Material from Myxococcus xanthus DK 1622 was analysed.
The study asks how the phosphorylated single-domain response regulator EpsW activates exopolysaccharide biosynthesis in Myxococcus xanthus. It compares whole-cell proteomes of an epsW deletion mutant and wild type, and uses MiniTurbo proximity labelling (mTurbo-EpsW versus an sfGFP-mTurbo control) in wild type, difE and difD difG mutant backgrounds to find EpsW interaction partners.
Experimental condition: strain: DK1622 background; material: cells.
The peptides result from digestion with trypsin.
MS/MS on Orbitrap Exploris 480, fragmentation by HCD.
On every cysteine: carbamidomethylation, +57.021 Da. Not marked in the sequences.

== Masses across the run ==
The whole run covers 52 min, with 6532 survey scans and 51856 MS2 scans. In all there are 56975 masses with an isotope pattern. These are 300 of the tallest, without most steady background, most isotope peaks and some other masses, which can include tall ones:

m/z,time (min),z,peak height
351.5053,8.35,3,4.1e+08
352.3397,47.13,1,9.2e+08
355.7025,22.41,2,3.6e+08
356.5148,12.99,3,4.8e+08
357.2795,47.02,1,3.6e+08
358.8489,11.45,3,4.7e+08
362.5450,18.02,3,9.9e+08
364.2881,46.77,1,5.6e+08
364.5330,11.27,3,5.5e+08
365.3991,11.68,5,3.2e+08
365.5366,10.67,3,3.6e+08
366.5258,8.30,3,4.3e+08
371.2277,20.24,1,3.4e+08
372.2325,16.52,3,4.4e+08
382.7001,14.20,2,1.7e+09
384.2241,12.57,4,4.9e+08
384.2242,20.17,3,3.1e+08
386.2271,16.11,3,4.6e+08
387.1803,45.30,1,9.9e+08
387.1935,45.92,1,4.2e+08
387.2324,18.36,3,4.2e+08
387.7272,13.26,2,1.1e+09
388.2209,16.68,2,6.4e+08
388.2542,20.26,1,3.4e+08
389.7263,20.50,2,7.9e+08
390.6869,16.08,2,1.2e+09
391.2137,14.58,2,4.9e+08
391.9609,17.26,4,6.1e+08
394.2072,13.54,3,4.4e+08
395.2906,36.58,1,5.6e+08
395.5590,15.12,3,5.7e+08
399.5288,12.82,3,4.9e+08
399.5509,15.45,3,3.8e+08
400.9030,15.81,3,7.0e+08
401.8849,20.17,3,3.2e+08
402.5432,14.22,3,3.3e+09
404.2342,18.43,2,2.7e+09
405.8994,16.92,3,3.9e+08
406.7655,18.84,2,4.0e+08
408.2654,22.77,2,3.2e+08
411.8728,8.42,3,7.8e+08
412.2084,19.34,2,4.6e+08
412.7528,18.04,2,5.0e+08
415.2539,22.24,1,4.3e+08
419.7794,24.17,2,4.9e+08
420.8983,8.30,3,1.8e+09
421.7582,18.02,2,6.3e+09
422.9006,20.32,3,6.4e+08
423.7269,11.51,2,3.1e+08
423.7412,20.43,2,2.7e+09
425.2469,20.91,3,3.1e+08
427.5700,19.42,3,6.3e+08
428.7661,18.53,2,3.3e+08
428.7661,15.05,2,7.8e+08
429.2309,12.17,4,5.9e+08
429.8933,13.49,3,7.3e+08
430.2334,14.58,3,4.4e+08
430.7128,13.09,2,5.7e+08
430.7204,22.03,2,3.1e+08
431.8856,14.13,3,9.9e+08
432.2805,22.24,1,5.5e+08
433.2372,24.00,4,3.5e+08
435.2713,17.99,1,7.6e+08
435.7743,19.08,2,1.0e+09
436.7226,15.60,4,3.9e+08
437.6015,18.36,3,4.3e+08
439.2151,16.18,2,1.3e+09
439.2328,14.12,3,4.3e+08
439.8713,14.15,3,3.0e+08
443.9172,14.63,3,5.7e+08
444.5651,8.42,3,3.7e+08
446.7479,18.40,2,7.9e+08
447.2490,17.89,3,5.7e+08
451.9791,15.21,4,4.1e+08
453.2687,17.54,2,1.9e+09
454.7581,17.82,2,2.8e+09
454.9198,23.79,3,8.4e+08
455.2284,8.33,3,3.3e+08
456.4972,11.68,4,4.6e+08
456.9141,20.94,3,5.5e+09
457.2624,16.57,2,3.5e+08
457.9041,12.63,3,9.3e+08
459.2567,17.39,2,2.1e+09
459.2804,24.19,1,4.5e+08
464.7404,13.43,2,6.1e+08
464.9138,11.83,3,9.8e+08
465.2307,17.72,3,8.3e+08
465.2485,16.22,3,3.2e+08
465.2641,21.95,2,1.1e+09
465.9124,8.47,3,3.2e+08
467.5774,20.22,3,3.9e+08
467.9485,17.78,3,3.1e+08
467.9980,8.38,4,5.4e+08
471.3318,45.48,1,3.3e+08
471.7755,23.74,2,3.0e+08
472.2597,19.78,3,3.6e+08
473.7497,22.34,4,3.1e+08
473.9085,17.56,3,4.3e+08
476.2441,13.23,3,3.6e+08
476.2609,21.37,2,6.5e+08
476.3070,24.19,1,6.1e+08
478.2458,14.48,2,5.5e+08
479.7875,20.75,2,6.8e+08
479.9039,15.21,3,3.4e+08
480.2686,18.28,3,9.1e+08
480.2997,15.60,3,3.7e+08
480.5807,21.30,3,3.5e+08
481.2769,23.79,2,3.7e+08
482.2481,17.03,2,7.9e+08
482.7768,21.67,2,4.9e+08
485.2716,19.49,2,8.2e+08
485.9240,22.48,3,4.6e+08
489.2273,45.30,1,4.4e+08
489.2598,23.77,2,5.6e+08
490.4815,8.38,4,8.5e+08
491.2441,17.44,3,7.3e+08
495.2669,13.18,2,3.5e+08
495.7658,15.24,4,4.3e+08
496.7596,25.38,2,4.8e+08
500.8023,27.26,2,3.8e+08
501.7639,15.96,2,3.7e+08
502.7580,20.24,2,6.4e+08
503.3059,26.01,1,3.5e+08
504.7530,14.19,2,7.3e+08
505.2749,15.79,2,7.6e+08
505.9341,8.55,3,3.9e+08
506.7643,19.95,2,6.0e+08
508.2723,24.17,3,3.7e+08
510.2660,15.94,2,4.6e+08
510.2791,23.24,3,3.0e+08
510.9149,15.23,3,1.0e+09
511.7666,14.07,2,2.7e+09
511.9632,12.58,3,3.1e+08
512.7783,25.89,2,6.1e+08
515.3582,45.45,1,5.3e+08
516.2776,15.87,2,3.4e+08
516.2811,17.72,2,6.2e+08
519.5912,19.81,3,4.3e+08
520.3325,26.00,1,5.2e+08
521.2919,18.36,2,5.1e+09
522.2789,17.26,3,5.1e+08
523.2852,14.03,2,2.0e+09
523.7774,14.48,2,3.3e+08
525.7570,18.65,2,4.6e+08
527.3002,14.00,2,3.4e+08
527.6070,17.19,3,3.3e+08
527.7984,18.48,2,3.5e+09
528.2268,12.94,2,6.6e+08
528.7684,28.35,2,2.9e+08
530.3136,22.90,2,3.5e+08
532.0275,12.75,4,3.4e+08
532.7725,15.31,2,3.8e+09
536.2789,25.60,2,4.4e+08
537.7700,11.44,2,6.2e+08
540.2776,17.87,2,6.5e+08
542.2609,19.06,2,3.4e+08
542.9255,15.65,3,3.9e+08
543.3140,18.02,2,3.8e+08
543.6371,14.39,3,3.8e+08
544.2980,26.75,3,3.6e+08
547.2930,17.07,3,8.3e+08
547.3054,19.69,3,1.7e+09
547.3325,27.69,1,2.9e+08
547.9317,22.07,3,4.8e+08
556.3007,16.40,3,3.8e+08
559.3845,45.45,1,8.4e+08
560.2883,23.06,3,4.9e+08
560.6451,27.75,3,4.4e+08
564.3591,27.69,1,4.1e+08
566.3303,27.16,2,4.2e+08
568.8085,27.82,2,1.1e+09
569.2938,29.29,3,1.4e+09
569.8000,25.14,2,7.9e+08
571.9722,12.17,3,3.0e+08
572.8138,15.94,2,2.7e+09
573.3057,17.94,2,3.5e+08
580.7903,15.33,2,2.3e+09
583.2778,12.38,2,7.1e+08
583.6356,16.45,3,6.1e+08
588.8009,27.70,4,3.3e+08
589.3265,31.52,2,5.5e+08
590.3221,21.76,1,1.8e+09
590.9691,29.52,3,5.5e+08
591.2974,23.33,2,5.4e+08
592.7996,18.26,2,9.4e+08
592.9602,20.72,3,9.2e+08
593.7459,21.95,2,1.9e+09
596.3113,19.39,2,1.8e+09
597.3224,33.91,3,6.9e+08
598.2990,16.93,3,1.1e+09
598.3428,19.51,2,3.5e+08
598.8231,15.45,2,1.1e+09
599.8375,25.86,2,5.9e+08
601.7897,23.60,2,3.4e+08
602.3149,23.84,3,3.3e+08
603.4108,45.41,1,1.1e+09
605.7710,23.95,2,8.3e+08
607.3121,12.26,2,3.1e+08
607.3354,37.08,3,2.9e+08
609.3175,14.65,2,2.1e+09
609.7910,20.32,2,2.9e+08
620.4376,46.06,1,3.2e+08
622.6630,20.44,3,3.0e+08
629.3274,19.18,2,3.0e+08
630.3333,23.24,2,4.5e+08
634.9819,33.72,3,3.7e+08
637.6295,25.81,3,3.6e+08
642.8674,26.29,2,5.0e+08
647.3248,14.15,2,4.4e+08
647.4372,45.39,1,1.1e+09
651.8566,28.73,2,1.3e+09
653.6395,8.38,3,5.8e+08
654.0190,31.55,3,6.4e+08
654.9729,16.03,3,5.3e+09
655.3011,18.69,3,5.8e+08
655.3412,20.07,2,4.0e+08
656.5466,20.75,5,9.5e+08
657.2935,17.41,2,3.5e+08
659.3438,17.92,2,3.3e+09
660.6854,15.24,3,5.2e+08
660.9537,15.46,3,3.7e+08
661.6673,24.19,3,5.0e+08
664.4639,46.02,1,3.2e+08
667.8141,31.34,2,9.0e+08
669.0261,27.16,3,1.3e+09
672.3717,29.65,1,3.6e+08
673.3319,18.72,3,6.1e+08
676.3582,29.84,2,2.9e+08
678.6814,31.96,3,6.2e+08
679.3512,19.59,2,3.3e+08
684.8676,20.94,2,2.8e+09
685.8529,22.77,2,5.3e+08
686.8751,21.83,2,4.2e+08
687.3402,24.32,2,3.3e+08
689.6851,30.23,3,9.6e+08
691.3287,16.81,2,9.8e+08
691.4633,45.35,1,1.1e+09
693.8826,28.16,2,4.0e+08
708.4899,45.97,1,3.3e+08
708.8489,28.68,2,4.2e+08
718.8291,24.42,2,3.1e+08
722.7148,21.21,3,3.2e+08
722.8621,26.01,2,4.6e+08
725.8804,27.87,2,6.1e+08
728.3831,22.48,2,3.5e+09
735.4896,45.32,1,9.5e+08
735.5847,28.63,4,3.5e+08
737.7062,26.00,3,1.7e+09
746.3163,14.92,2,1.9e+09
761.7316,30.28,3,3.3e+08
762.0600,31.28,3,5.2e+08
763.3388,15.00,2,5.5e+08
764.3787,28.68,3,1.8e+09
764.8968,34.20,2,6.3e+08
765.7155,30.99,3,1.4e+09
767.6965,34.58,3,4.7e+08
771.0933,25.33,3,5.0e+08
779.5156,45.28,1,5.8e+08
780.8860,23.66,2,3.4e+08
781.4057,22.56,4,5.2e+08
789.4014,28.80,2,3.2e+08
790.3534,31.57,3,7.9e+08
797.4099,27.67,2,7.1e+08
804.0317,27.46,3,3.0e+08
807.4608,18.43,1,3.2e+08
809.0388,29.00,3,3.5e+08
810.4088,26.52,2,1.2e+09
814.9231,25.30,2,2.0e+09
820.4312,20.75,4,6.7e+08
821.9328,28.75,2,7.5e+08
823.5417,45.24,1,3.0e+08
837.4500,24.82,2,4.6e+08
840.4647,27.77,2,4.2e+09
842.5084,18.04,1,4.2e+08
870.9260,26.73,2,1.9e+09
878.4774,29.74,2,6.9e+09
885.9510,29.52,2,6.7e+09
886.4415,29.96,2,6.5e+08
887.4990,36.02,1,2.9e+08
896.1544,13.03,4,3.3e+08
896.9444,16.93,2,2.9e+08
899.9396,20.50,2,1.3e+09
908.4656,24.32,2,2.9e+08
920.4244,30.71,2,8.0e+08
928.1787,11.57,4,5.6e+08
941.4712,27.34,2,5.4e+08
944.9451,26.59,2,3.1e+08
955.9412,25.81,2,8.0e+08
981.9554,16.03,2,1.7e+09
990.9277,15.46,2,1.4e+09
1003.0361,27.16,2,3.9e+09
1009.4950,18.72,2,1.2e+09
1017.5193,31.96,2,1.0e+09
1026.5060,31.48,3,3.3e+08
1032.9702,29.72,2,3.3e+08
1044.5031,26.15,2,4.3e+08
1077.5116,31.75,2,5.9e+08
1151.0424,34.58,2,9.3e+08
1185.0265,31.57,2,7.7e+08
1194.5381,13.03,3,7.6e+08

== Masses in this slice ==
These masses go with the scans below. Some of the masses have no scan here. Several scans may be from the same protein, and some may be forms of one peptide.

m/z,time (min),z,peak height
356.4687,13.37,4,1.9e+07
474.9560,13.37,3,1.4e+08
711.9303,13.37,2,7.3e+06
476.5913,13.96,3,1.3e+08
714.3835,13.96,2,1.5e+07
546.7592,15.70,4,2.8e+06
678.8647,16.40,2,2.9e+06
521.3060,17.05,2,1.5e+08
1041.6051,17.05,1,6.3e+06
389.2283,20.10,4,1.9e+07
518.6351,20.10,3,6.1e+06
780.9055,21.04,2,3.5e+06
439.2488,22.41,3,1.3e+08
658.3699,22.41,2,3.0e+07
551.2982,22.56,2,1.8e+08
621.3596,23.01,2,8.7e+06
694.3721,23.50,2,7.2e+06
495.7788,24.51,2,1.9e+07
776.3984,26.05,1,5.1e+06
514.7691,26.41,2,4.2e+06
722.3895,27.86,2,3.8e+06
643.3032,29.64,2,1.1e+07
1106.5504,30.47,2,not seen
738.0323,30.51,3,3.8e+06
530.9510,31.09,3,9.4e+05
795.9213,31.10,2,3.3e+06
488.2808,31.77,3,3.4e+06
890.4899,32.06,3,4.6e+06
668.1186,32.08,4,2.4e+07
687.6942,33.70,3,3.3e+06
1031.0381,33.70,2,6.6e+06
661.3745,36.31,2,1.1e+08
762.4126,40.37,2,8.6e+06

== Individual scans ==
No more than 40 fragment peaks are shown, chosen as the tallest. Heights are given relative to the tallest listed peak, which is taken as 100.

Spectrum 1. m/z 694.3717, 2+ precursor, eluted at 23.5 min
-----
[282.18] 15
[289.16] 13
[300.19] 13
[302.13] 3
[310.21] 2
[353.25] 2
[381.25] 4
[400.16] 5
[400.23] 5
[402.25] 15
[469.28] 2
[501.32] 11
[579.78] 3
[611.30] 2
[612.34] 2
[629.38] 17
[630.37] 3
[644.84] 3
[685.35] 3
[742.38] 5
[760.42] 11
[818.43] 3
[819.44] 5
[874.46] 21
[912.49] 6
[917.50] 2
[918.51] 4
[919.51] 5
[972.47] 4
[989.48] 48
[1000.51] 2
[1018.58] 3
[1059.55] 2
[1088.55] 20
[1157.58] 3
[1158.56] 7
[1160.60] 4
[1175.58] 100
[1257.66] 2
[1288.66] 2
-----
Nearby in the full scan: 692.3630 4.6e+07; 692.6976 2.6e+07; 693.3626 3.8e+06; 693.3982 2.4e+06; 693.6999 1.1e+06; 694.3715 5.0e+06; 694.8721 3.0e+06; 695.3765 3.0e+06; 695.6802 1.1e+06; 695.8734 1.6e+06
Fragment ions: [(282.18, "b3-H2O"), (289.16, "y2"), (300.19, "b3"), (302.13, "int. SVD"), (381.25, "b4-H2O"), (402.25, "y3"), (501.32, "y4"), (579.78, "y10-NH3^2"), (611.30, "b6-NH3"), (612.34, "y5-NH3"), (629.38, "y5"), (644.84, "y11^2"), (760.42, "y6"), (874.46, "y7"), (972.47, "y8-NH3"), (989.48, "y8"), (1088.55, "y9"), (1157.58, "y10-H2O"), (1158.56, "y10-NH3"), (1175.58, "y10"), (1288.66, "y11")]
Proposed sequence: VISVDNMQVINR (confident)

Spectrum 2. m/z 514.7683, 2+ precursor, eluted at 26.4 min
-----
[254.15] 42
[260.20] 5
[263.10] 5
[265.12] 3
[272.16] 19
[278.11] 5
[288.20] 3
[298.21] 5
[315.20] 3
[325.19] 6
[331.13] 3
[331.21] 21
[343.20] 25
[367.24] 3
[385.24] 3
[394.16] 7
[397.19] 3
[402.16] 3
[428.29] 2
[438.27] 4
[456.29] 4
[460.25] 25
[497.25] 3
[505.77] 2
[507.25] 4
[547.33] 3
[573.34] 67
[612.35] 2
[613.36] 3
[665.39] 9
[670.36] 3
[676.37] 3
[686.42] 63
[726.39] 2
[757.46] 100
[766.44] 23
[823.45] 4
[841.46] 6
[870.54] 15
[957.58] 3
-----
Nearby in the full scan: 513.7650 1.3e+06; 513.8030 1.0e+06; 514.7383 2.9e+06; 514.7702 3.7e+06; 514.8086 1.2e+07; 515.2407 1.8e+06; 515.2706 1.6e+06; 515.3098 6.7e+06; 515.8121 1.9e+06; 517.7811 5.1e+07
Fragment ions: [(260.20, "y2"), (263.10, "b2"), (505.77, "prec-H2O^2"), (665.39, "y5"), (766.44, "y6")]
Proposed sequence: DFTYEIIK (tentative)

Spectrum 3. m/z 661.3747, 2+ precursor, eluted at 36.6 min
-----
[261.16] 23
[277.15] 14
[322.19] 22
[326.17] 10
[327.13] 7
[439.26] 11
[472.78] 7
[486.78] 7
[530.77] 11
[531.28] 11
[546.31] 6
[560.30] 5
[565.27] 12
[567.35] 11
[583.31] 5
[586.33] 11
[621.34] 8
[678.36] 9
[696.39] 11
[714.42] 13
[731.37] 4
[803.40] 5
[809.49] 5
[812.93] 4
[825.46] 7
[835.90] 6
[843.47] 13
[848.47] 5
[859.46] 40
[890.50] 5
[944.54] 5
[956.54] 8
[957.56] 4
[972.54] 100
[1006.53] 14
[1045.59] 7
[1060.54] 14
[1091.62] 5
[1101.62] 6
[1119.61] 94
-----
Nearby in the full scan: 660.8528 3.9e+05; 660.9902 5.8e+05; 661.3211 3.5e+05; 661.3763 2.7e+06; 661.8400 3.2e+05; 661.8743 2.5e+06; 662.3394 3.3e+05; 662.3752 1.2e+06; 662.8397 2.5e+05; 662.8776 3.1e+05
Fragment ions: [(261.16, "int. LF"), (277.15, "b2"), (326.17, "int. PDL"), (439.26, "int. PDLL"), (486.78, "b8^2"), (586.33, "int. PDLLF"), (859.46, "b7"), (944.54, "a8"), (972.54, "b8"), (1045.59, "y9"), (1119.61, "b9")]
Proposed sequence: YLEKPDLLFLA (leaning)

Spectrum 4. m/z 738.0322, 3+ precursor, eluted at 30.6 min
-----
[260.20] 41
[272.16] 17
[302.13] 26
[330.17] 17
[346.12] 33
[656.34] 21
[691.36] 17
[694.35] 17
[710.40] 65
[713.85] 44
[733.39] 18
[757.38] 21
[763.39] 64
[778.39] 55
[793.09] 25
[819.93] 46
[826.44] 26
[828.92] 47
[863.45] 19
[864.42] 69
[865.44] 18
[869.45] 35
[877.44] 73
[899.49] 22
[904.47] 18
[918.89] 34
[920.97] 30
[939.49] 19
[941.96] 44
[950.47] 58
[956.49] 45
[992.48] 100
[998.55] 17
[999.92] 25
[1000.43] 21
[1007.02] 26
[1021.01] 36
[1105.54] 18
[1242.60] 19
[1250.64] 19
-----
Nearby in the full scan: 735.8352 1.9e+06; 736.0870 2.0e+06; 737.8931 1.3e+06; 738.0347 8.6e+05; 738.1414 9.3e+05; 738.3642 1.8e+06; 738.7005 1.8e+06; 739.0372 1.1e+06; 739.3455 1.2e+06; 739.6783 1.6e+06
Fragment ions: [(330.17, "b3"), (346.12, "int. TED"), (656.34, "y11^2"), (713.85, "y12^2"), (763.39, "y13^2"), (819.93, "y14^2"), (877.44, "y15^2"), (941.96, "y16^2"), (992.48, "y17^2")]
Proposed sequence: DITEDLVDGNLTYRPFSEK (fairly confident)

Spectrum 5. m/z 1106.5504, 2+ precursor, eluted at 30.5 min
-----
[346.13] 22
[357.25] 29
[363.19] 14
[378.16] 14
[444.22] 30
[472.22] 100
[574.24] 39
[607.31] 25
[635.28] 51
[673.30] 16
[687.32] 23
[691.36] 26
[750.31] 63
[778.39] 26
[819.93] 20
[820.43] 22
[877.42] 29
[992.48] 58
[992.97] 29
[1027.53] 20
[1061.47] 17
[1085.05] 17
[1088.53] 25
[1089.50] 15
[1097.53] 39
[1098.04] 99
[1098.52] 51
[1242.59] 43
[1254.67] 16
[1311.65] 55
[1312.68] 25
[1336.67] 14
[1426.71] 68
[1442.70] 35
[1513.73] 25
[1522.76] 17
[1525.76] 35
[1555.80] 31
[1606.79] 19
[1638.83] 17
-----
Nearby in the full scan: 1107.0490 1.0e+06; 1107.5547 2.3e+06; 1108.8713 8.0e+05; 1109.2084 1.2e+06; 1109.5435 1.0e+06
Fragment ions: [(346.13, "int. TED"), (363.19, "y3"), (574.24, "b5"), (607.31, "y5"), (687.32, "b6"), (819.93, "y14^2"), (820.43, "y14^2 iso1"), (992.48, "y17^2"), (1027.53, "y8"), (1097.53, "prec-H2O^2"), (1098.04, "prec-NH3^2"), (1254.67, "y10"), (1311.65, "y11"), (1426.71, "y12"), (1525.76, "y13"), (1638.83, "y14")]
Proposed sequence: DITEDLVDGNLTYRPFSEK (fairly confident)

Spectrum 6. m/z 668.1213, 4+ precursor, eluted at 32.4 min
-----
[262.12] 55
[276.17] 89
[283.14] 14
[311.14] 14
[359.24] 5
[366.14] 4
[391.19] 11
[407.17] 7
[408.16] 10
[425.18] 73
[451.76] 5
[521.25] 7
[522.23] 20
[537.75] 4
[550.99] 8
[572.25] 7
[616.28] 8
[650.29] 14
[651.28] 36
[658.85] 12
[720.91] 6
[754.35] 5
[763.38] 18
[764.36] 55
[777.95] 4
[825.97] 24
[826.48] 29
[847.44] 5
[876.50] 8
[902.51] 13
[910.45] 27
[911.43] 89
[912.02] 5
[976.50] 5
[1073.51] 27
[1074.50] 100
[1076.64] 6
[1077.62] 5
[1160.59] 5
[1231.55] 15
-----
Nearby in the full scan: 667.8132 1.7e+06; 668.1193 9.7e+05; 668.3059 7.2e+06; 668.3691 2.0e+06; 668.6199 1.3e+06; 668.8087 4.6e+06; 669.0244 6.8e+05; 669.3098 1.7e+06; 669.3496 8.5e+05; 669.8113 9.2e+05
Fragment ions: [(550.99, "y15^3"), (720.91, "y13^2"), (825.97, "y15^2"), (826.48, "y15^2 iso1"), (847.44, "b9"), (876.50, "y16^2"), (912.02, "y17^2"), (1076.64, "y10")]
Proposed sequence: SLGQSGGLFATPIINHPEVGILGVHR (tentative)

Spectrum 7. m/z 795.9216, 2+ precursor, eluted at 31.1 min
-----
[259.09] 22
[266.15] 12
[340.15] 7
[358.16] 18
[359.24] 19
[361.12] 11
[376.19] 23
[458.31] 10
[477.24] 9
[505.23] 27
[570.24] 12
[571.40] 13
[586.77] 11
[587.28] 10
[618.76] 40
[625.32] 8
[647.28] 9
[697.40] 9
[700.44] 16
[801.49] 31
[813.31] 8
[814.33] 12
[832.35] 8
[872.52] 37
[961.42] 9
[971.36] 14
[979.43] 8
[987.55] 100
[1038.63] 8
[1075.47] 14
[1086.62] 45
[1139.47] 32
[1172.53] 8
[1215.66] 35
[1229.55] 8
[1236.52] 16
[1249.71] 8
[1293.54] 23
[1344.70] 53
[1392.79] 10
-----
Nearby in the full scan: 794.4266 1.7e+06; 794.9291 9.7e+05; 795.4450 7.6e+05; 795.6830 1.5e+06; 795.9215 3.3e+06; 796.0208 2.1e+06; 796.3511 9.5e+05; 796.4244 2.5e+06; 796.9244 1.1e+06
Fragment ions: [(259.09, "int. EE"), (340.15, "int. VEE-H2O"), (358.16, "int. VEE"), (359.24, "y3"), (376.19, "b3"), (458.31, "y4"), (477.24, "a4"), (505.23, "b4"), (571.40, "y5"), (700.44, "y6"), (801.49, "y7"), (872.52, "y8"), (987.55, "y9"), (1086.62, "y10"), (1215.66, "y11"), (1344.70, "y12")]
Proposed sequence: FVEEVDATELVALR (confident)

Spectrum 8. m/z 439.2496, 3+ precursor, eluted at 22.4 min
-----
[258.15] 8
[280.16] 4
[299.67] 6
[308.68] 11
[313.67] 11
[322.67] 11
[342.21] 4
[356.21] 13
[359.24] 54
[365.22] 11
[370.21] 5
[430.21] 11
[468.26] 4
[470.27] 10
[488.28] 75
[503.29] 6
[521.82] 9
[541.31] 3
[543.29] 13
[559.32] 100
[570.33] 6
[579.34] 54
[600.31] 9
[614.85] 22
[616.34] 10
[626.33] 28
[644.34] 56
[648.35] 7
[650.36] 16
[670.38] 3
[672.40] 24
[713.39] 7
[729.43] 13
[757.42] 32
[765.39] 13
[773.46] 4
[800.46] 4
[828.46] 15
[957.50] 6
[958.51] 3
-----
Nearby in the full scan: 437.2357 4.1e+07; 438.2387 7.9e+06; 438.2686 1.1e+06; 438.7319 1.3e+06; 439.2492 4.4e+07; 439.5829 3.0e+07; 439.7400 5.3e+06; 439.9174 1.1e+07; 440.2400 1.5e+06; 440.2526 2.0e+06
Fragment ions: [(280.16, "y5^2"), (313.67, "b6-H2O^2"), (322.67, "b6^2"), (342.21, "y3-NH3"), (359.24, "y3"), (370.21, "b7-H2O^2"), (430.21, "b4"), (470.27, "y4-H2O"), (488.28, "y4"), (521.82, "y9^2"), (541.31, "y5-H2O"), (543.29, "b5"), (559.32, "y5"), (570.33, "y10-H2O^2"), (579.34, "y10^2"), (614.85, "y11^2"), (616.34, "a6"), (626.33, "b6-H2O"), (644.34, "b6"), (672.40, "y6"), (729.43, "a7"), (757.42, "b7"), (773.46, "y7"), (800.46, "a8"), (828.46, "b8"), (957.50, "b9")]
Proposed sequence: SADRLTLAELAR (confident)

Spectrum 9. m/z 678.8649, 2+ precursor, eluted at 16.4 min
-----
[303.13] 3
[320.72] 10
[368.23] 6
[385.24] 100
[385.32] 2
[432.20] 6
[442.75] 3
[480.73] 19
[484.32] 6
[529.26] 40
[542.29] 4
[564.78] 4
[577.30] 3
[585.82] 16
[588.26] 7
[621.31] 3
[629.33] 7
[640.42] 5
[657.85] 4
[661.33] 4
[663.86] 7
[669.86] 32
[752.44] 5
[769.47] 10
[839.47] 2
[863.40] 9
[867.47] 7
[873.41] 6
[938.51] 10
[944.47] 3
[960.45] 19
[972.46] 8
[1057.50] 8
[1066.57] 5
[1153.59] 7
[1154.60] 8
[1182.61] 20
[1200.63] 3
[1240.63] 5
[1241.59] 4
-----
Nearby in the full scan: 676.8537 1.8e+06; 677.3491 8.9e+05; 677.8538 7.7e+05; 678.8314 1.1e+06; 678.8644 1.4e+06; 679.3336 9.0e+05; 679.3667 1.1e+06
Fragment ions: [(303.13, "int. SSGA"), (368.23, "y3-NH3"), (385.24, "y6^2"), (442.75, "y7^2"), (484.32, "y4"), (542.29, "y10^2"), (577.30, "y11-NH3^2"), (585.82, "y11^2"), (588.26, "b7"), (629.33, "y12^2"), (640.42, "y5"), (669.86, "prec-H2O^2"), (752.44, "y6-NH3"), (769.47, "y6"), (867.47, "y7-NH3"), (873.41, "b9"), (938.51, "y8-NH3"), (944.47, "a10"), (972.46, "b10"), (1066.57, "y10-NH3"), (1153.59, "y11-NH3"), (1154.60, "y11-NH3 iso1"), (1182.61, "b12"), (1240.63, "y12-NH3")]
Proposed sequence: VSSGAADERVPLR (confident)

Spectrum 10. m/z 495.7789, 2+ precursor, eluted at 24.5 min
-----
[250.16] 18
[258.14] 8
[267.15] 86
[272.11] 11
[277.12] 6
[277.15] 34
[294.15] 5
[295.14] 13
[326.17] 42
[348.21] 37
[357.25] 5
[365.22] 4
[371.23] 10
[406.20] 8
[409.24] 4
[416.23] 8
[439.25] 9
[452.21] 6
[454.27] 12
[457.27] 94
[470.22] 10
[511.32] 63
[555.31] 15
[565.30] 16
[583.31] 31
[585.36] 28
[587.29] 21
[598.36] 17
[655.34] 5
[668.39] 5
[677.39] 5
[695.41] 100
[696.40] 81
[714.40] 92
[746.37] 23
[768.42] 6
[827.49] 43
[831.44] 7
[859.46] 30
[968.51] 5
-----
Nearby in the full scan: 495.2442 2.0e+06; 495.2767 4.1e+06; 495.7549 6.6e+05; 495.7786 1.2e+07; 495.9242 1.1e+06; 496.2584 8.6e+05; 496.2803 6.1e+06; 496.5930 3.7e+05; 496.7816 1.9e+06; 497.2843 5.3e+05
Fragment ions: [(258.14, "int. EK"), (277.15, "b2"), (326.17, "int. PDL"), (371.23, "int. LEK"), (406.20, "b3"), (439.25, "y4-H2O"), (454.27, "int. KPDL"), (457.27, "y4"), (470.22, "int. EKPD"), (585.36, "y5"), (714.40, "y6"), (746.37, "b6"), (827.49, "y7"), (859.46, "b7")]
Proposed sequence: YLEKPDLL (confident)

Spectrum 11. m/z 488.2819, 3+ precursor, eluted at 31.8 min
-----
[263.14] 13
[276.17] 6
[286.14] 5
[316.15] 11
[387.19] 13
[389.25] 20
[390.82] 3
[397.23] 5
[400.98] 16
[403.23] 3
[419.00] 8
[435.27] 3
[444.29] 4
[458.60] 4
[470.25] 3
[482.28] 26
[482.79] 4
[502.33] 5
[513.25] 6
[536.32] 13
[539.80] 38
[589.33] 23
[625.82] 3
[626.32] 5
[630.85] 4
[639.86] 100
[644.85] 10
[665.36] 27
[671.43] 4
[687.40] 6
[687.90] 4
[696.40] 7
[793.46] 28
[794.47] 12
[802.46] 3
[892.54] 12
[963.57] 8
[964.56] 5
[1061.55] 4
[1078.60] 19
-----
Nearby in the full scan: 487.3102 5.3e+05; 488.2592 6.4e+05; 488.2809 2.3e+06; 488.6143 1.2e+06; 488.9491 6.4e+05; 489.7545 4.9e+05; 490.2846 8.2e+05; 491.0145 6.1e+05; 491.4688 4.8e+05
Fragment ions: [(276.17, "y2"), (286.14, "int. VDA"), (316.15, "int. TVD"), (387.19, "int. TVDA"), (389.25, "y3"), (397.23, "y6^2"), (482.28, "y8^2"), (536.32, "y4"), (539.80, "y9^2"), (589.33, "y10^2"), (630.85, "y11-H2O^2"), (639.86, "y11^2"), (665.36, "y5"), (687.90, "y12-NH3^2"), (696.40, "y12^2"), (793.46, "y6"), (963.57, "y8"), (1061.55, "y9-NH3"), (1078.60, "y9")]
Proposed sequence: ALTVDAVKEFLTR (confident)

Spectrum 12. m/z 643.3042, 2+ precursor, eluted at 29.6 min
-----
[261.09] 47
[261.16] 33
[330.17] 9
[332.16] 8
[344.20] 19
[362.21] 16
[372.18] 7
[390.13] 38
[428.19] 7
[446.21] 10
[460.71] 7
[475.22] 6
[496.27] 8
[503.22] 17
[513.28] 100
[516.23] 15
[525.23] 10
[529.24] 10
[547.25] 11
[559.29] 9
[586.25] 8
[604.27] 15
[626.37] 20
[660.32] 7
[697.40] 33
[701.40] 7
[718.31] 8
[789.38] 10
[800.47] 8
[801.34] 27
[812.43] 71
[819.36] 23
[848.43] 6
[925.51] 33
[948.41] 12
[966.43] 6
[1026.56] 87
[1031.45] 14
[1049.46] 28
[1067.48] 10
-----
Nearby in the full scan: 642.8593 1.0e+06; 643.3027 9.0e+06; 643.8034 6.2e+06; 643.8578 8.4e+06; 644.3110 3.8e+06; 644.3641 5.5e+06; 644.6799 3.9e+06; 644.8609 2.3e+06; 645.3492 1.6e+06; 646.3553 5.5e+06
Fragment ions: [(261.09, "b2"), (344.20, "int. FTI-H2O"), (362.21, "int. FTI"), (390.13, "b3"), (475.22, "a4"), (503.22, "b4"), (586.25, "b5-H2O"), (604.27, "b5"), (718.31, "b7"), (801.34, "b8-H2O"), (819.36, "b8"), (948.41, "b9-H2O"), (966.43, "b9"), (1049.46, "b10-H2O"), (1067.48, "b10")]
Proposed sequence: MEELTGGTFTIS (confident)

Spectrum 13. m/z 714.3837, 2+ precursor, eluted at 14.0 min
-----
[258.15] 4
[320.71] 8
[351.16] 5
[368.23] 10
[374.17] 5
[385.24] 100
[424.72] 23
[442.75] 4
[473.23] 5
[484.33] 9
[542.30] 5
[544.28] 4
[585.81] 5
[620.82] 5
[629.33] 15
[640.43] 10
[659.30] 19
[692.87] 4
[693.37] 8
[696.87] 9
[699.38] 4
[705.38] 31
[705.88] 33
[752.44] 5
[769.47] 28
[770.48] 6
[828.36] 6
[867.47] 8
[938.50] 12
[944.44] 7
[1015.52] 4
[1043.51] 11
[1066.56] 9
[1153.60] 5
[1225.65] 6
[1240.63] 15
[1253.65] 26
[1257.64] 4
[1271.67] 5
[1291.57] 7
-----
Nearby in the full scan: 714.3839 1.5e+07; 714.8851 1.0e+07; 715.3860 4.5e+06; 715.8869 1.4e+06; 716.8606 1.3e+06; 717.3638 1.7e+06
Against scan 9, this peptide measures about 71.04 Da heavier. Recurring here: that scan's y4, y5, y6, y7^2, y10^2, y11^2 and y12^2. Moved by the same mass: that scan's b7 to 659.30 (b8 here), b9 to 944.44 (b10 here), b10 to 1043.51 (b11 here), b12 to 1253.65 (b13 here).
Fragment ions: [(258.15, "b3"), (368.23, "y3-NH3"), (442.75, "y7^2"), (473.23, "b6"), (484.33, "y4"), (542.30, "y10^2"), (544.28, "b7"), (585.81, "y11^2"), (620.82, "y12-NH3^2"), (629.33, "y12^2"), (640.43, "y5"), (659.30, "b8"), (705.38, "prec-H2O^2"), (705.88, "prec-NH3^2"), (752.44, "y6-NH3"), (769.47, "y6"), (867.47, "y7-NH3"), (938.50, "y8-NH3"), (944.44, "b10"), (1015.52, "a11"), (1043.51, "b11"), (1066.56, "y10-NH3"), (1153.60, "y11-NH3"), (1225.65, "a13"), (1240.63, "y12-NH3"), (1253.65, "b13"), (1257.64, "y12")]
Proposed sequence: AVSSGAADERVPLR (confident)

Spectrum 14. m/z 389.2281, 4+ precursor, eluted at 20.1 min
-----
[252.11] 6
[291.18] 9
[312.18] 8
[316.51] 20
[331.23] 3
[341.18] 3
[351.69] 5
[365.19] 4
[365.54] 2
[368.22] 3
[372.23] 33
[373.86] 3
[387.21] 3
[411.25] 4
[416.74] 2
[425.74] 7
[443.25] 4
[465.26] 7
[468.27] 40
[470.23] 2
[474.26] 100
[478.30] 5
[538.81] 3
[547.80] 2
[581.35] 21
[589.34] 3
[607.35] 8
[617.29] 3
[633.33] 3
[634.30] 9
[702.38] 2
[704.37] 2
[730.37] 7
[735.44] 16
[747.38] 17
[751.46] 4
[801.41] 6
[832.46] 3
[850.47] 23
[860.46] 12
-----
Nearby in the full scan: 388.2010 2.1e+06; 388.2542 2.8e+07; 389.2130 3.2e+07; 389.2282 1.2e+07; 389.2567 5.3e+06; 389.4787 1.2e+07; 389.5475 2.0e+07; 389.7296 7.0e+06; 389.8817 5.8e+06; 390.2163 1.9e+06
Fragment ions: [(291.18, "y5^2"), (312.18, "y2"), (365.19, "int. INH"), (411.25, "y3"), (443.25, "y12^3"), (468.27, "y4"), (538.81, "y10^2"), (581.35, "y5"), (607.35, "y11^2"), (704.37, "b6"), (751.46, "y7"), (832.46, "a8"), (860.46, "b8")]
Proposed sequence: IINHPEVGILGVHR (confident)

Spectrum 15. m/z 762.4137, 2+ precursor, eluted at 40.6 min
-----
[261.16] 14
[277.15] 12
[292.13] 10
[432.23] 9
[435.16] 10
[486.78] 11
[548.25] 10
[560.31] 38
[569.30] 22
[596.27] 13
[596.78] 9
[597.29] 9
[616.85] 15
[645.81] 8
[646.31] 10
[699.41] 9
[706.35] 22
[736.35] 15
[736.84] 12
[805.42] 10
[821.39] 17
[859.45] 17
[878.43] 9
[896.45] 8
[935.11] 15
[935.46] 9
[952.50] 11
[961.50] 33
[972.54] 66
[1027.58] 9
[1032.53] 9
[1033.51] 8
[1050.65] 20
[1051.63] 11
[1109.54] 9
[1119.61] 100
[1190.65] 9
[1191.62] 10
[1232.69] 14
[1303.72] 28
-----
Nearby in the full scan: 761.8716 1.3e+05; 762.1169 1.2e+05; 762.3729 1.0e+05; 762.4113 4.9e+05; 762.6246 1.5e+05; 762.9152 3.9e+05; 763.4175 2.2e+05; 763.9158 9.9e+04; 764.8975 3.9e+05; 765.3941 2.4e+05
Fragment ions: [(261.16, "int. LF"), (277.15, "b2"), (292.13, "y3"), (486.78, "b8^2"), (560.31, "b9^2"), (616.85, "b10^2"), (699.41, "int. PDLLFL"), (859.45, "b7"), (972.54, "b8"), (1119.61, "b9"), (1232.69, "b10"), (1303.72, "b11")]
Proposed sequence: YLEKPDLLFLAMA (confident)
Probable second peptide in the scan: NKDFTDRDAQVLGLSTDSEFVHHAWR (4+), giving y3 432.23, y4 569.30, y5 706.35, y6 805.42

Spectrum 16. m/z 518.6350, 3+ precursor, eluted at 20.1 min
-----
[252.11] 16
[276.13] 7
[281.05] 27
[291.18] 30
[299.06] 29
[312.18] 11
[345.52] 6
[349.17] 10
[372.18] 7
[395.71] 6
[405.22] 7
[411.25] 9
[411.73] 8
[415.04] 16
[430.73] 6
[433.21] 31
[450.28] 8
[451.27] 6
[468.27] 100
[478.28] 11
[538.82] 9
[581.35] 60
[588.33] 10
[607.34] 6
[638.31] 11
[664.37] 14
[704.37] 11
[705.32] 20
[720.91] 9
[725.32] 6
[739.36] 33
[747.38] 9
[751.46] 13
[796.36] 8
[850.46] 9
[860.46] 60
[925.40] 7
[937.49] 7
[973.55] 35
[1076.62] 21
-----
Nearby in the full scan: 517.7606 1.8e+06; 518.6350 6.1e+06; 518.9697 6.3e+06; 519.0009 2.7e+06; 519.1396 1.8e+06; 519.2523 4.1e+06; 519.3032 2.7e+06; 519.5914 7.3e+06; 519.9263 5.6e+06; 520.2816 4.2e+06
The same neutral mass as scan 14, in a different charge state and at about the same time. Shared peaks include scan 14's y2, y3, y4, y5, y5^2, y7, y10^2 and y11^2.
Fragment ions: [(252.11, "int. NH"), (291.18, "y5^2"), (312.18, "y2"), (411.25, "y3"), (430.73, "b8^2"), (450.28, "a4"), (468.27, "y4"), (478.28, "b4"), (538.82, "y10^2"), (581.35, "y5"), (607.34, "y11^2"), (664.37, "y12^2"), (704.37, "b6"), (720.91, "y13^2"), (751.46, "y7"), (860.46, "b8"), (973.55, "b9"), (1076.62, "y10")]
Proposed sequence: IINHPEVGILGVHR (confident)

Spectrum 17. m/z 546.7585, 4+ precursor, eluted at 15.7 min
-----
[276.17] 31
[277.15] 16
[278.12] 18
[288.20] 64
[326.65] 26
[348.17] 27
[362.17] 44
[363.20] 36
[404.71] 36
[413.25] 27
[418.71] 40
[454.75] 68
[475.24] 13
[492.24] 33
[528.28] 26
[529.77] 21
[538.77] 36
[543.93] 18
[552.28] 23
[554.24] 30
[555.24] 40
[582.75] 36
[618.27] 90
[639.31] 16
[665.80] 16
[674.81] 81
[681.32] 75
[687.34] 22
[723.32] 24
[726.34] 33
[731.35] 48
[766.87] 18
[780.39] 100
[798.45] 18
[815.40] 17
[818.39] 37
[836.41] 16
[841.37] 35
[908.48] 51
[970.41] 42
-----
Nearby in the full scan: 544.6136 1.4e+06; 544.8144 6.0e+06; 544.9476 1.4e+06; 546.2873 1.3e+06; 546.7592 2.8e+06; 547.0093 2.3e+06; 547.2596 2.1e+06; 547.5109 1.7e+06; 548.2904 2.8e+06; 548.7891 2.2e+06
Fragment ions: [(278.12, "b4^2"), (326.65, "b5^2"), (362.17, "b6^2"), (363.20, "y3"), (418.71, "b7^2"), (475.24, "b8^2"), (492.24, "y4"), (543.93, "y15^3"), (554.24, "y9^2"), (555.24, "b4"), (582.75, "y10^2"), (618.27, "y11^2"), (639.31, "y5"), (665.80, "y12-H2O^2"), (674.81, "y12^2"), (723.32, "b6"), (726.34, "y6"), (731.35, "y13^2"), (766.87, "y14^2"), (815.40, "y15^2"), (836.41, "b7"), (841.37, "y7"), (970.41, "y8")]
Proposed sequence: CKHEPALLAGHEDSFETSR (confident)

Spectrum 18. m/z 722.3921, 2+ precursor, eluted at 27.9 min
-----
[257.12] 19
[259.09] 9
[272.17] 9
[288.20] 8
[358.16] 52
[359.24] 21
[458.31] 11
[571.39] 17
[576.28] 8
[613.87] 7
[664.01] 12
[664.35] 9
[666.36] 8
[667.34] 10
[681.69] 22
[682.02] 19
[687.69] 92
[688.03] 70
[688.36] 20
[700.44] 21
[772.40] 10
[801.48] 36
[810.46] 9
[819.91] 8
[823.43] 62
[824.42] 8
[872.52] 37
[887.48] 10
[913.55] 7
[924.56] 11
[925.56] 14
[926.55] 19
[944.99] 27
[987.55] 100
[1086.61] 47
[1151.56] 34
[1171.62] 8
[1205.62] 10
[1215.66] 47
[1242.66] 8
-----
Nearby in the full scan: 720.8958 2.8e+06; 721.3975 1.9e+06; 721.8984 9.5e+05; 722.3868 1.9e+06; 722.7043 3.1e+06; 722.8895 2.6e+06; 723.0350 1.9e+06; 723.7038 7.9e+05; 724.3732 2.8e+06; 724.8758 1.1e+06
Relative to scan 7, the neutral mass is about 147.06 Da lighter. Recurring here: that scan's y4, y5, y6, y7, y8, y9, y10 and y11. Moved by the same mass: that scan's b4 to 358.16 (b3 here).
Fragment ions: [(259.09, "int. EE"), (288.20, "y2"), (358.16, "b3"), (359.24, "y3"), (458.31, "y4"), (571.39, "y5"), (664.35, "y12-NH3^2"), (700.44, "y6"), (801.48, "y7"), (872.52, "y8"), (987.55, "y9"), (1086.61, "y10"), (1215.66, "y11")]
Proposed sequence: VEEVDATELVALR (fairly confident)

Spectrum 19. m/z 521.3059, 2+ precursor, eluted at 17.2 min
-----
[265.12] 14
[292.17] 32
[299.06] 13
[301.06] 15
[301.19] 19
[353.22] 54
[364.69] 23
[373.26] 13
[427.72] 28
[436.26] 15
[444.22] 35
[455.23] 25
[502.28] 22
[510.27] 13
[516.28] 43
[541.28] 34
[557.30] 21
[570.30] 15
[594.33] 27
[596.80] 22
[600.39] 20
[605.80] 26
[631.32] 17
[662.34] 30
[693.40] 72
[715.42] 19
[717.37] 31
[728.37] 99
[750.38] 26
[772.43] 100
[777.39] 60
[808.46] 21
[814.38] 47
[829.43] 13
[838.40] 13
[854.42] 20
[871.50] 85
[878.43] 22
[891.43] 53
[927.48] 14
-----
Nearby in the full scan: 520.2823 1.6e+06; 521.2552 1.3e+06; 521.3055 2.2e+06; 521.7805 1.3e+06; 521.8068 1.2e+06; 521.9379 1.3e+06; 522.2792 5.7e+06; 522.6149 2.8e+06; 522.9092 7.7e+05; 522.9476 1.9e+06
Fragment ions: [(373.26, "y3"), (436.26, "y8^2"), (600.39, "y5"), (715.42, "y6"), (772.43, "y7"), (871.50, "y8")]
Proposed sequence: AVVGDQVVVR (confident)

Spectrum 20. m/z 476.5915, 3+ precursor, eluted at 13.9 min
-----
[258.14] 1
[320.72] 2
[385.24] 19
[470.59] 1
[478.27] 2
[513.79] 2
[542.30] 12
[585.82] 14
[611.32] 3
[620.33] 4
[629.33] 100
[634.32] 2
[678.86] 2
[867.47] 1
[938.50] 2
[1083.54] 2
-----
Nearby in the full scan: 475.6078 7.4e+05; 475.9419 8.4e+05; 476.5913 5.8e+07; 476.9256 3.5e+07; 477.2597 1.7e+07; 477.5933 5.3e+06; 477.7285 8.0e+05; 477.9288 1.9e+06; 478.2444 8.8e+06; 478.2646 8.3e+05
Same neutral mass as scan 13, in a different charge state and at about the same time. The peaks in common include that scan's b3, y10^2, y11^2 and y12^2.
Fragment ions: [(258.14, "b3"), (320.72, "y5^2"), (385.24, "y6^2"), (470.59, "prec-H2O^3"), (478.27, "y8^2"), (513.79, "y9^2"), (542.30, "y10^2"), (585.82, "y11^2"), (620.33, "y12-H2O^2"), (629.33, "y12^2"), (867.47, "y7-NH3"), (938.50, "y8-NH3")]
Proposed sequence: AVSSGAADERVPLR (confident)

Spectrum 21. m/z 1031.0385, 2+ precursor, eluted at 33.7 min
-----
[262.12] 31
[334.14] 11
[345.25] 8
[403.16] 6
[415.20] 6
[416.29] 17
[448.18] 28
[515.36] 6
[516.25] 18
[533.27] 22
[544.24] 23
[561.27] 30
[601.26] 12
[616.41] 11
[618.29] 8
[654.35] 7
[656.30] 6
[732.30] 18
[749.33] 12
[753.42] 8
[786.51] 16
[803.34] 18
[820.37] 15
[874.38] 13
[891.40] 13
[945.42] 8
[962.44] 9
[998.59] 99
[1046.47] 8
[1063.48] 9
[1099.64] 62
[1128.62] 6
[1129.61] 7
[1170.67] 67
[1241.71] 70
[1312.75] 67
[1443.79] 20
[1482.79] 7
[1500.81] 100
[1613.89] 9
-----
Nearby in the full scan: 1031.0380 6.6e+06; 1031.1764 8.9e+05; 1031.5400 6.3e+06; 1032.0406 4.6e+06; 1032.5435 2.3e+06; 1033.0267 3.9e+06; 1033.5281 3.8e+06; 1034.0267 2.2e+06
Fragment ions: [(262.12, "int. FN"), (334.14, "b3"), (345.25, "y3"), (416.29, "y4"), (448.18, "b4"), (515.36, "y5"), (533.27, "a5"), (544.24, "b5-NH3"), (561.27, "b5"), (601.26, "b6-NH3"), (616.41, "y6"), (618.29, "b6"), (732.30, "b7-NH3"), (749.33, "b7"), (786.51, "y8"), (803.34, "b8-NH3"), (820.37, "b8"), (874.38, "b9-NH3"), (891.40, "b9"), (945.42, "b10-NH3"), (962.44, "b10"), (998.59, "y10"), (1046.47, "b11-NH3"), (1063.48, "b11"), (1099.64, "y11"), (1170.67, "y12"), (1241.71, "y13"), (1312.75, "y14"), (1443.79, "y15"), (1482.79, "y16-H2O"), (1500.81, "y16"), (1613.89, "y17")]
Proposed sequence: GEFNIGMAAATPDGLTVAVVK (confident)

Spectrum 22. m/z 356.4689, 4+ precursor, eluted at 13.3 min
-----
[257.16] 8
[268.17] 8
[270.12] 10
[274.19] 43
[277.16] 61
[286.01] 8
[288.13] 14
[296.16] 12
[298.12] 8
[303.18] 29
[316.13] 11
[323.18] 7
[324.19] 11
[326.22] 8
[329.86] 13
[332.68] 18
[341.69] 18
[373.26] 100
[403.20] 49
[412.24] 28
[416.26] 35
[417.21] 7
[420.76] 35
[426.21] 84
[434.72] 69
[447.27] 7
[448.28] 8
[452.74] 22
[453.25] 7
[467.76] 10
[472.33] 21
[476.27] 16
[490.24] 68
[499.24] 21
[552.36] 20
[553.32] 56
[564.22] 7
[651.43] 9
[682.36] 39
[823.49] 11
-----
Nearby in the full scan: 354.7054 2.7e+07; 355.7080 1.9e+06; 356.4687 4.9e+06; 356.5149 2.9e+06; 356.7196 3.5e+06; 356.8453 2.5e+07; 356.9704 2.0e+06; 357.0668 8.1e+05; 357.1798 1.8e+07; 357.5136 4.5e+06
Fragment ions: [(257.16, "y2-NH3"), (274.19, "y2"), (326.22, "b6^2"), (373.26, "y3"), (412.24, "b8^2"), (467.76, "b9-NH3^2"), (472.33, "y4"), (476.27, "b9^2"), (552.36, "b5"), (651.43, "b6"), (823.49, "b8")]
Proposed sequence: KRPAVVGDQVVVR (confident)

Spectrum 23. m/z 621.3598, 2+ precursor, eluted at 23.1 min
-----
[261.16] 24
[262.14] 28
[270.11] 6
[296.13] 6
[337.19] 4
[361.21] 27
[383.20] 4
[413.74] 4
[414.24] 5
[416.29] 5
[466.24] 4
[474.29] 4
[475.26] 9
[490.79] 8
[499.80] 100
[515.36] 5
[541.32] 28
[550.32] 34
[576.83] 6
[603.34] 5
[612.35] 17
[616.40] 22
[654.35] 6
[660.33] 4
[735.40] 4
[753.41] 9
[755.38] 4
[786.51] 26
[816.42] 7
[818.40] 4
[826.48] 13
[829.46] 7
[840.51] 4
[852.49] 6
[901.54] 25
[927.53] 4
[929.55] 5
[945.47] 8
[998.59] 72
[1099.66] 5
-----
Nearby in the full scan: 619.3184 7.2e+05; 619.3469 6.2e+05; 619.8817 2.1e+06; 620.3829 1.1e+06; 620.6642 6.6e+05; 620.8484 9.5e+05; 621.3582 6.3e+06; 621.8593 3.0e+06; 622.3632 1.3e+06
Relative to scan 21, this peptide measures about 819.36 Da lighter. The peaks in common include that scan's y4, y5, y6, y8 and y10.
Fragment ions: [(270.11, "int. PDG"), (383.20, "int. PDGL"), (416.29, "y4"), (490.79, "y10-H2O^2"), (499.80, "y10^2"), (515.36, "y5"), (541.32, "y11-H2O^2"), (550.32, "y11^2"), (576.83, "y12-H2O^2"), (612.35, "prec-H2O^2"), (616.40, "y6"), (786.51, "y8"), (901.54, "y9"), (998.59, "y10")]
Proposed sequence: AATPDGLTVAVVK (confident)

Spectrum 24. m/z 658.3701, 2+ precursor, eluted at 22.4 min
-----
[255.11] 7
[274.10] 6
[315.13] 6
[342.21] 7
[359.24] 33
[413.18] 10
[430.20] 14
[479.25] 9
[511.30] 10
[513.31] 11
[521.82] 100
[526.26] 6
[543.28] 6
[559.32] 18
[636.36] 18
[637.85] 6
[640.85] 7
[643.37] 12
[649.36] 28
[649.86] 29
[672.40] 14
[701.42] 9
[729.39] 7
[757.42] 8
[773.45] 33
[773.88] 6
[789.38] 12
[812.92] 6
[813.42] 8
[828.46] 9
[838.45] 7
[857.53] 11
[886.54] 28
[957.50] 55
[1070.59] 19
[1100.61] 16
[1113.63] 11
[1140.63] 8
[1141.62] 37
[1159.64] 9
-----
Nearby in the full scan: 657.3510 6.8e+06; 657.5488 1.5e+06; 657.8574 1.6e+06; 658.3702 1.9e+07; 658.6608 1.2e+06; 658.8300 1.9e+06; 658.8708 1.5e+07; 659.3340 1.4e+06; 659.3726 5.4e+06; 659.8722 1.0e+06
Same neutral mass as scan 8, at another charge and at about the same time. The peaks in common include that scan's b7, b8, b9, y3, y5, y6, y7 and y9^2.
Fragment ions: [(274.10, "b3"), (342.21, "y3-NH3"), (359.24, "y3"), (413.18, "b4-NH3"), (430.20, "b4"), (479.25, "b9^2"), (513.31, "y9-NH3^2"), (521.82, "y9^2"), (526.26, "b5-NH3"), (543.28, "b5"), (559.32, "y5"), (649.36, "prec-H2O^2"), (649.86, "prec-NH3^2"), (672.40, "y6"), (757.42, "b7"), (773.45, "y7"), (828.46, "b8"), (886.54, "y8"), (957.50, "b9"), (1070.59, "b10"), (1113.63, "a11"), (1140.63, "y10-NH3"), (1141.62, "b11")]
Proposed sequence: SADRLTLAELAR (confident)

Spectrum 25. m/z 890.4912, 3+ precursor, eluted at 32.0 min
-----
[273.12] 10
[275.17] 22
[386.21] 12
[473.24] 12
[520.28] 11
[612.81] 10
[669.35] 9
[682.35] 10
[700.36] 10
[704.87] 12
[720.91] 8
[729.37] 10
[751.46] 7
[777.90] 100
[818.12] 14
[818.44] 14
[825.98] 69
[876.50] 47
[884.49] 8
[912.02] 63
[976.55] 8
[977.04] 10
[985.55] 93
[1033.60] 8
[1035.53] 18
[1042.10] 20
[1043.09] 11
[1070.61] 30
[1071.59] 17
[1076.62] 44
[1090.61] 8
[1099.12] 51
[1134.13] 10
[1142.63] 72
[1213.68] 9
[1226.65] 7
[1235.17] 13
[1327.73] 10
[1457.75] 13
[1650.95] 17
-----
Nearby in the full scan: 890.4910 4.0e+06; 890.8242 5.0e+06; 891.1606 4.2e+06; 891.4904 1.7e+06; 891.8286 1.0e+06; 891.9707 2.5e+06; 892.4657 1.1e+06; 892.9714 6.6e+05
Against scan 16, the neutral mass is about 1115.57 Da heavier. Recurring here: scan 16's y7, y10 and y13^2.
Fragment ions: [(273.12, "int. GQS"), (386.21, "b4"), (473.24, "b5"), (682.35, "b8-H2O"), (700.36, "b8"), (720.91, "y13^2"), (751.46, "y7"), (825.98, "y15^2"), (876.50, "y16^2"), (884.49, "prec-H2O^3"), (912.02, "y17^2"), (976.55, "y18-H2O^2"), (977.04, "y18-NH3^2"), (985.55, "y18^2"), (1042.10, "y19^2"), (1070.61, "y20^2"), (1076.62, "y10"), (1090.61, "y21-NH3^2"), (1099.12, "y21^2"), (1134.13, "y22-NH3^2"), (1142.63, "y22^2"), (1213.68, "y11"), (1226.65, "y24-NH3^2"), (1235.17, "y24^2"), (1327.73, "y12"), (1650.95, "y15")]
Proposed sequence: SLGQSGGLFATPIINHPEVGILGVHR (confident)

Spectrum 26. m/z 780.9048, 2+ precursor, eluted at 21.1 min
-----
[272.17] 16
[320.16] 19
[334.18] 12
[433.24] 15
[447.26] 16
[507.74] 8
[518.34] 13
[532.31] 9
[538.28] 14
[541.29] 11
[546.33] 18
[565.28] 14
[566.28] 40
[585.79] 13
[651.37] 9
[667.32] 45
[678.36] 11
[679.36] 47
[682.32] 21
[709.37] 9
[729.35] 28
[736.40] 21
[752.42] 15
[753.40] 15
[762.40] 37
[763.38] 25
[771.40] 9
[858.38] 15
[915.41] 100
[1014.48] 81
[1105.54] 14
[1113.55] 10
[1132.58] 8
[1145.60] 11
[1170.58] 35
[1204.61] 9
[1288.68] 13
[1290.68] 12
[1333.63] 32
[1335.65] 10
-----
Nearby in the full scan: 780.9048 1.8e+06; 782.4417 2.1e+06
Fragment ions: [(320.16, "int. YGV"), (334.18, "int. LYG"), (433.24, "int. LYGV"), (447.26, "b4"), (507.74, "y10^2"), (518.34, "a5"), (541.29, "y5"), (546.33, "b5"), (585.79, "y12^2"), (667.32, "y13^2"), (729.35, "y7"), (771.40, "prec-H2O^2"), (858.38, "y8"), (915.41, "y9"), (1014.48, "y10"), (1113.55, "y11"), (1170.58, "y12"), (1333.63, "y13")]
Proposed sequence: ILYGVVGEGMGHATR via the M+1 peak (confident)

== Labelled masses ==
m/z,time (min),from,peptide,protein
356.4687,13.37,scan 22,KRPAVVGDQVVVR,Dihydrolipoamide acetyltransferase component of pyruvate dehydrogenase complex (Q1D4N1)
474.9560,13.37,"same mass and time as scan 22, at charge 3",KRPAVVGDQVVVR,Dihydrolipoamide acetyltransferase component of pyruvate dehydrogenase complex (Q1D4N1)
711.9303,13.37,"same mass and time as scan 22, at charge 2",KRPAVVGDQVVVR,Dihydrolipoamide acetyltransferase component of pyruvate dehydrogenase complex (Q1D4N1)
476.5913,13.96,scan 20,AVSSGAADERVPLR,Dihydrolipoamide acetyltransferase component of pyruvate dehydrogenase complex (Q1D4N1)
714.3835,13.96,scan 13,AVSSGAADERVPLR,Dihydrolipoamide acetyltransferase component of pyruvate dehydrogenase complex (Q1D4N1)
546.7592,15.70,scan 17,CKHEPALLAGHEDSFETSR,Teichoic acid biosynthesis protein (Q1DCG2)
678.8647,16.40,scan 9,VSSGAADERVPLR,Dihydrolipoamide acetyltransferase component of pyruvate dehydrogenase complex (Q1D4N1)
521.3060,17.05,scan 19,AVVGDQVVVR,Dihydrolipoamide acetyltransferase component of pyruvate dehydrogenase complex (Q1D4N1)
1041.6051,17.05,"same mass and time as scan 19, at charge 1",AVVGDQVVVR,Dihydrolipoamide acetyltransferase component of pyruvate dehydrogenase complex (Q1D4N1)
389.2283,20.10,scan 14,IINHPEVGILGVHR,Dihydrolipoamide acetyltransferase component of pyruvate dehydrogenase complex (Q1D4N1)
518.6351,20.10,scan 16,IINHPEVGILGVHR,Dihydrolipoamide acetyltransferase component of pyruvate dehydrogenase complex (Q1D4N1)
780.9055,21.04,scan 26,ILYGVVGEGMGHATR via the M+1 peak,Teichoic acid biosynthesis protein (Q1DCG2)
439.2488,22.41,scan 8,SADRLTLAELAR,Dihydrolipoamide acetyltransferase component of pyruvate dehydrogenase complex (Q1D4N1)
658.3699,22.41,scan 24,SADRLTLAELAR,Dihydrolipoamide acetyltransferase component of pyruvate dehydrogenase complex (Q1D4N1)
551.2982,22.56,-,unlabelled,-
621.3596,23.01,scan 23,AATPDGLTVAVVK,Dihydrolipoamide acetyltransferase component of pyruvate dehydrogenase complex (Q1D4N1)
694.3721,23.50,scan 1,VISVDNMQVINR,Teichoic acid biosynthesis protein (Q1DCG2)
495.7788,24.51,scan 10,YLEKPDLL,Dihydrolipoamide acetyltransferase component of pyruvate dehydrogenase complex (Q1D4N1)
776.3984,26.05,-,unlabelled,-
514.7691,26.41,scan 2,DFTYEIIK (only a guess),"Dihydrolipoamide acetyltransferase component of pyruvate dehydrogenase complex (Q1D4N1), if the peptide is right"
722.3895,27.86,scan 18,VEEVDATELVALR,Dihydrolipoamide acetyltransferase component of pyruvate dehydrogenase complex (Q1D4N1)
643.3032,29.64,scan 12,MEELTGGTFTIS,Dihydrolipoamide acetyltransferase component of pyruvate dehydrogenase complex (Q1D4N1)
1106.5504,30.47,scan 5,DITEDLVDGNLTYRPFSEK,Teichoic acid biosynthesis protein (Q1DCG2)
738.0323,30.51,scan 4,DITEDLVDGNLTYRPFSEK,Teichoic acid biosynthesis protein (Q1DCG2)
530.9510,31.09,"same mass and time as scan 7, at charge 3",FVEEVDATELVALR,Dihydrolipoamide acetyltransferase component of pyruvate dehydrogenase complex (Q1D4N1)
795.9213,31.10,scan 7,FVEEVDATELVALR,Dihydrolipoamide acetyltransferase component of pyruvate dehydrogenase complex (Q1D4N1)
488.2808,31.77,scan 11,ALTVDAVKEFLTR,Teichoic acid biosynthesis protein (Q1DCG2)
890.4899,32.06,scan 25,SLGQSGGLFATPIINHPEVGILGVHR,Dihydrolipoamide acetyltransferase component of pyruvate dehydrogenase complex (Q1D4N1)
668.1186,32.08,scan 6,SLGQSGGLFATPIINHPEVGILGVHR (uncertain),"Dihydrolipoamide acetyltransferase component of pyruvate dehydrogenase complex (Q1D4N1), if the peptide is right"
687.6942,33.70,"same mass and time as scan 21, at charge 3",GEFNIGMAAATPDGLTVAVVK,Dihydrolipoamide acetyltransferase component of pyruvate dehydrogenase complex (Q1D4N1)
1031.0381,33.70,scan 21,GEFNIGMAAATPDGLTVAVVK,Dihydrolipoamide acetyltransferase component of pyruvate dehydrogenase complex (Q1D4N1)
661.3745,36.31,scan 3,YLEKPDLLFLA (uncertain),"Dihydrolipoamide acetyltransferase component of pyruvate dehydrogenase complex (Q1D4N1), if the peptide is right"
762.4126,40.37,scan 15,YLEKPDLLFLAMA,Dihydrolipoamide acetyltransferase component of pyruvate dehydrogenase complex (Q1D4N1)

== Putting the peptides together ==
- Scans 1, 4, 5, 11, 17 and 26: 5 peptides of Teichoic acid biosynthesis protein (MXAN_1404, Q1DCG2). These scans cover residues 3-17, 120-150, 231-249 and 309-321 of its 365 residues.
- Scans 7, 8, 9, 10, 12, 13, 14, 15, 16, 18, 19, 20, 21, 22, 23, 24 and 25: 14 peptides of Dihydrolipoamide acetyltransferase component of pyruvate dehydrogenase complex (MXAN_4217, Q1D4N1). These scans cover residues 176-189, 211-224, 275-307, 323-360, 363-375 and 404-416 of its 416 residues. Scans 2, 3 and 6 may belong here too.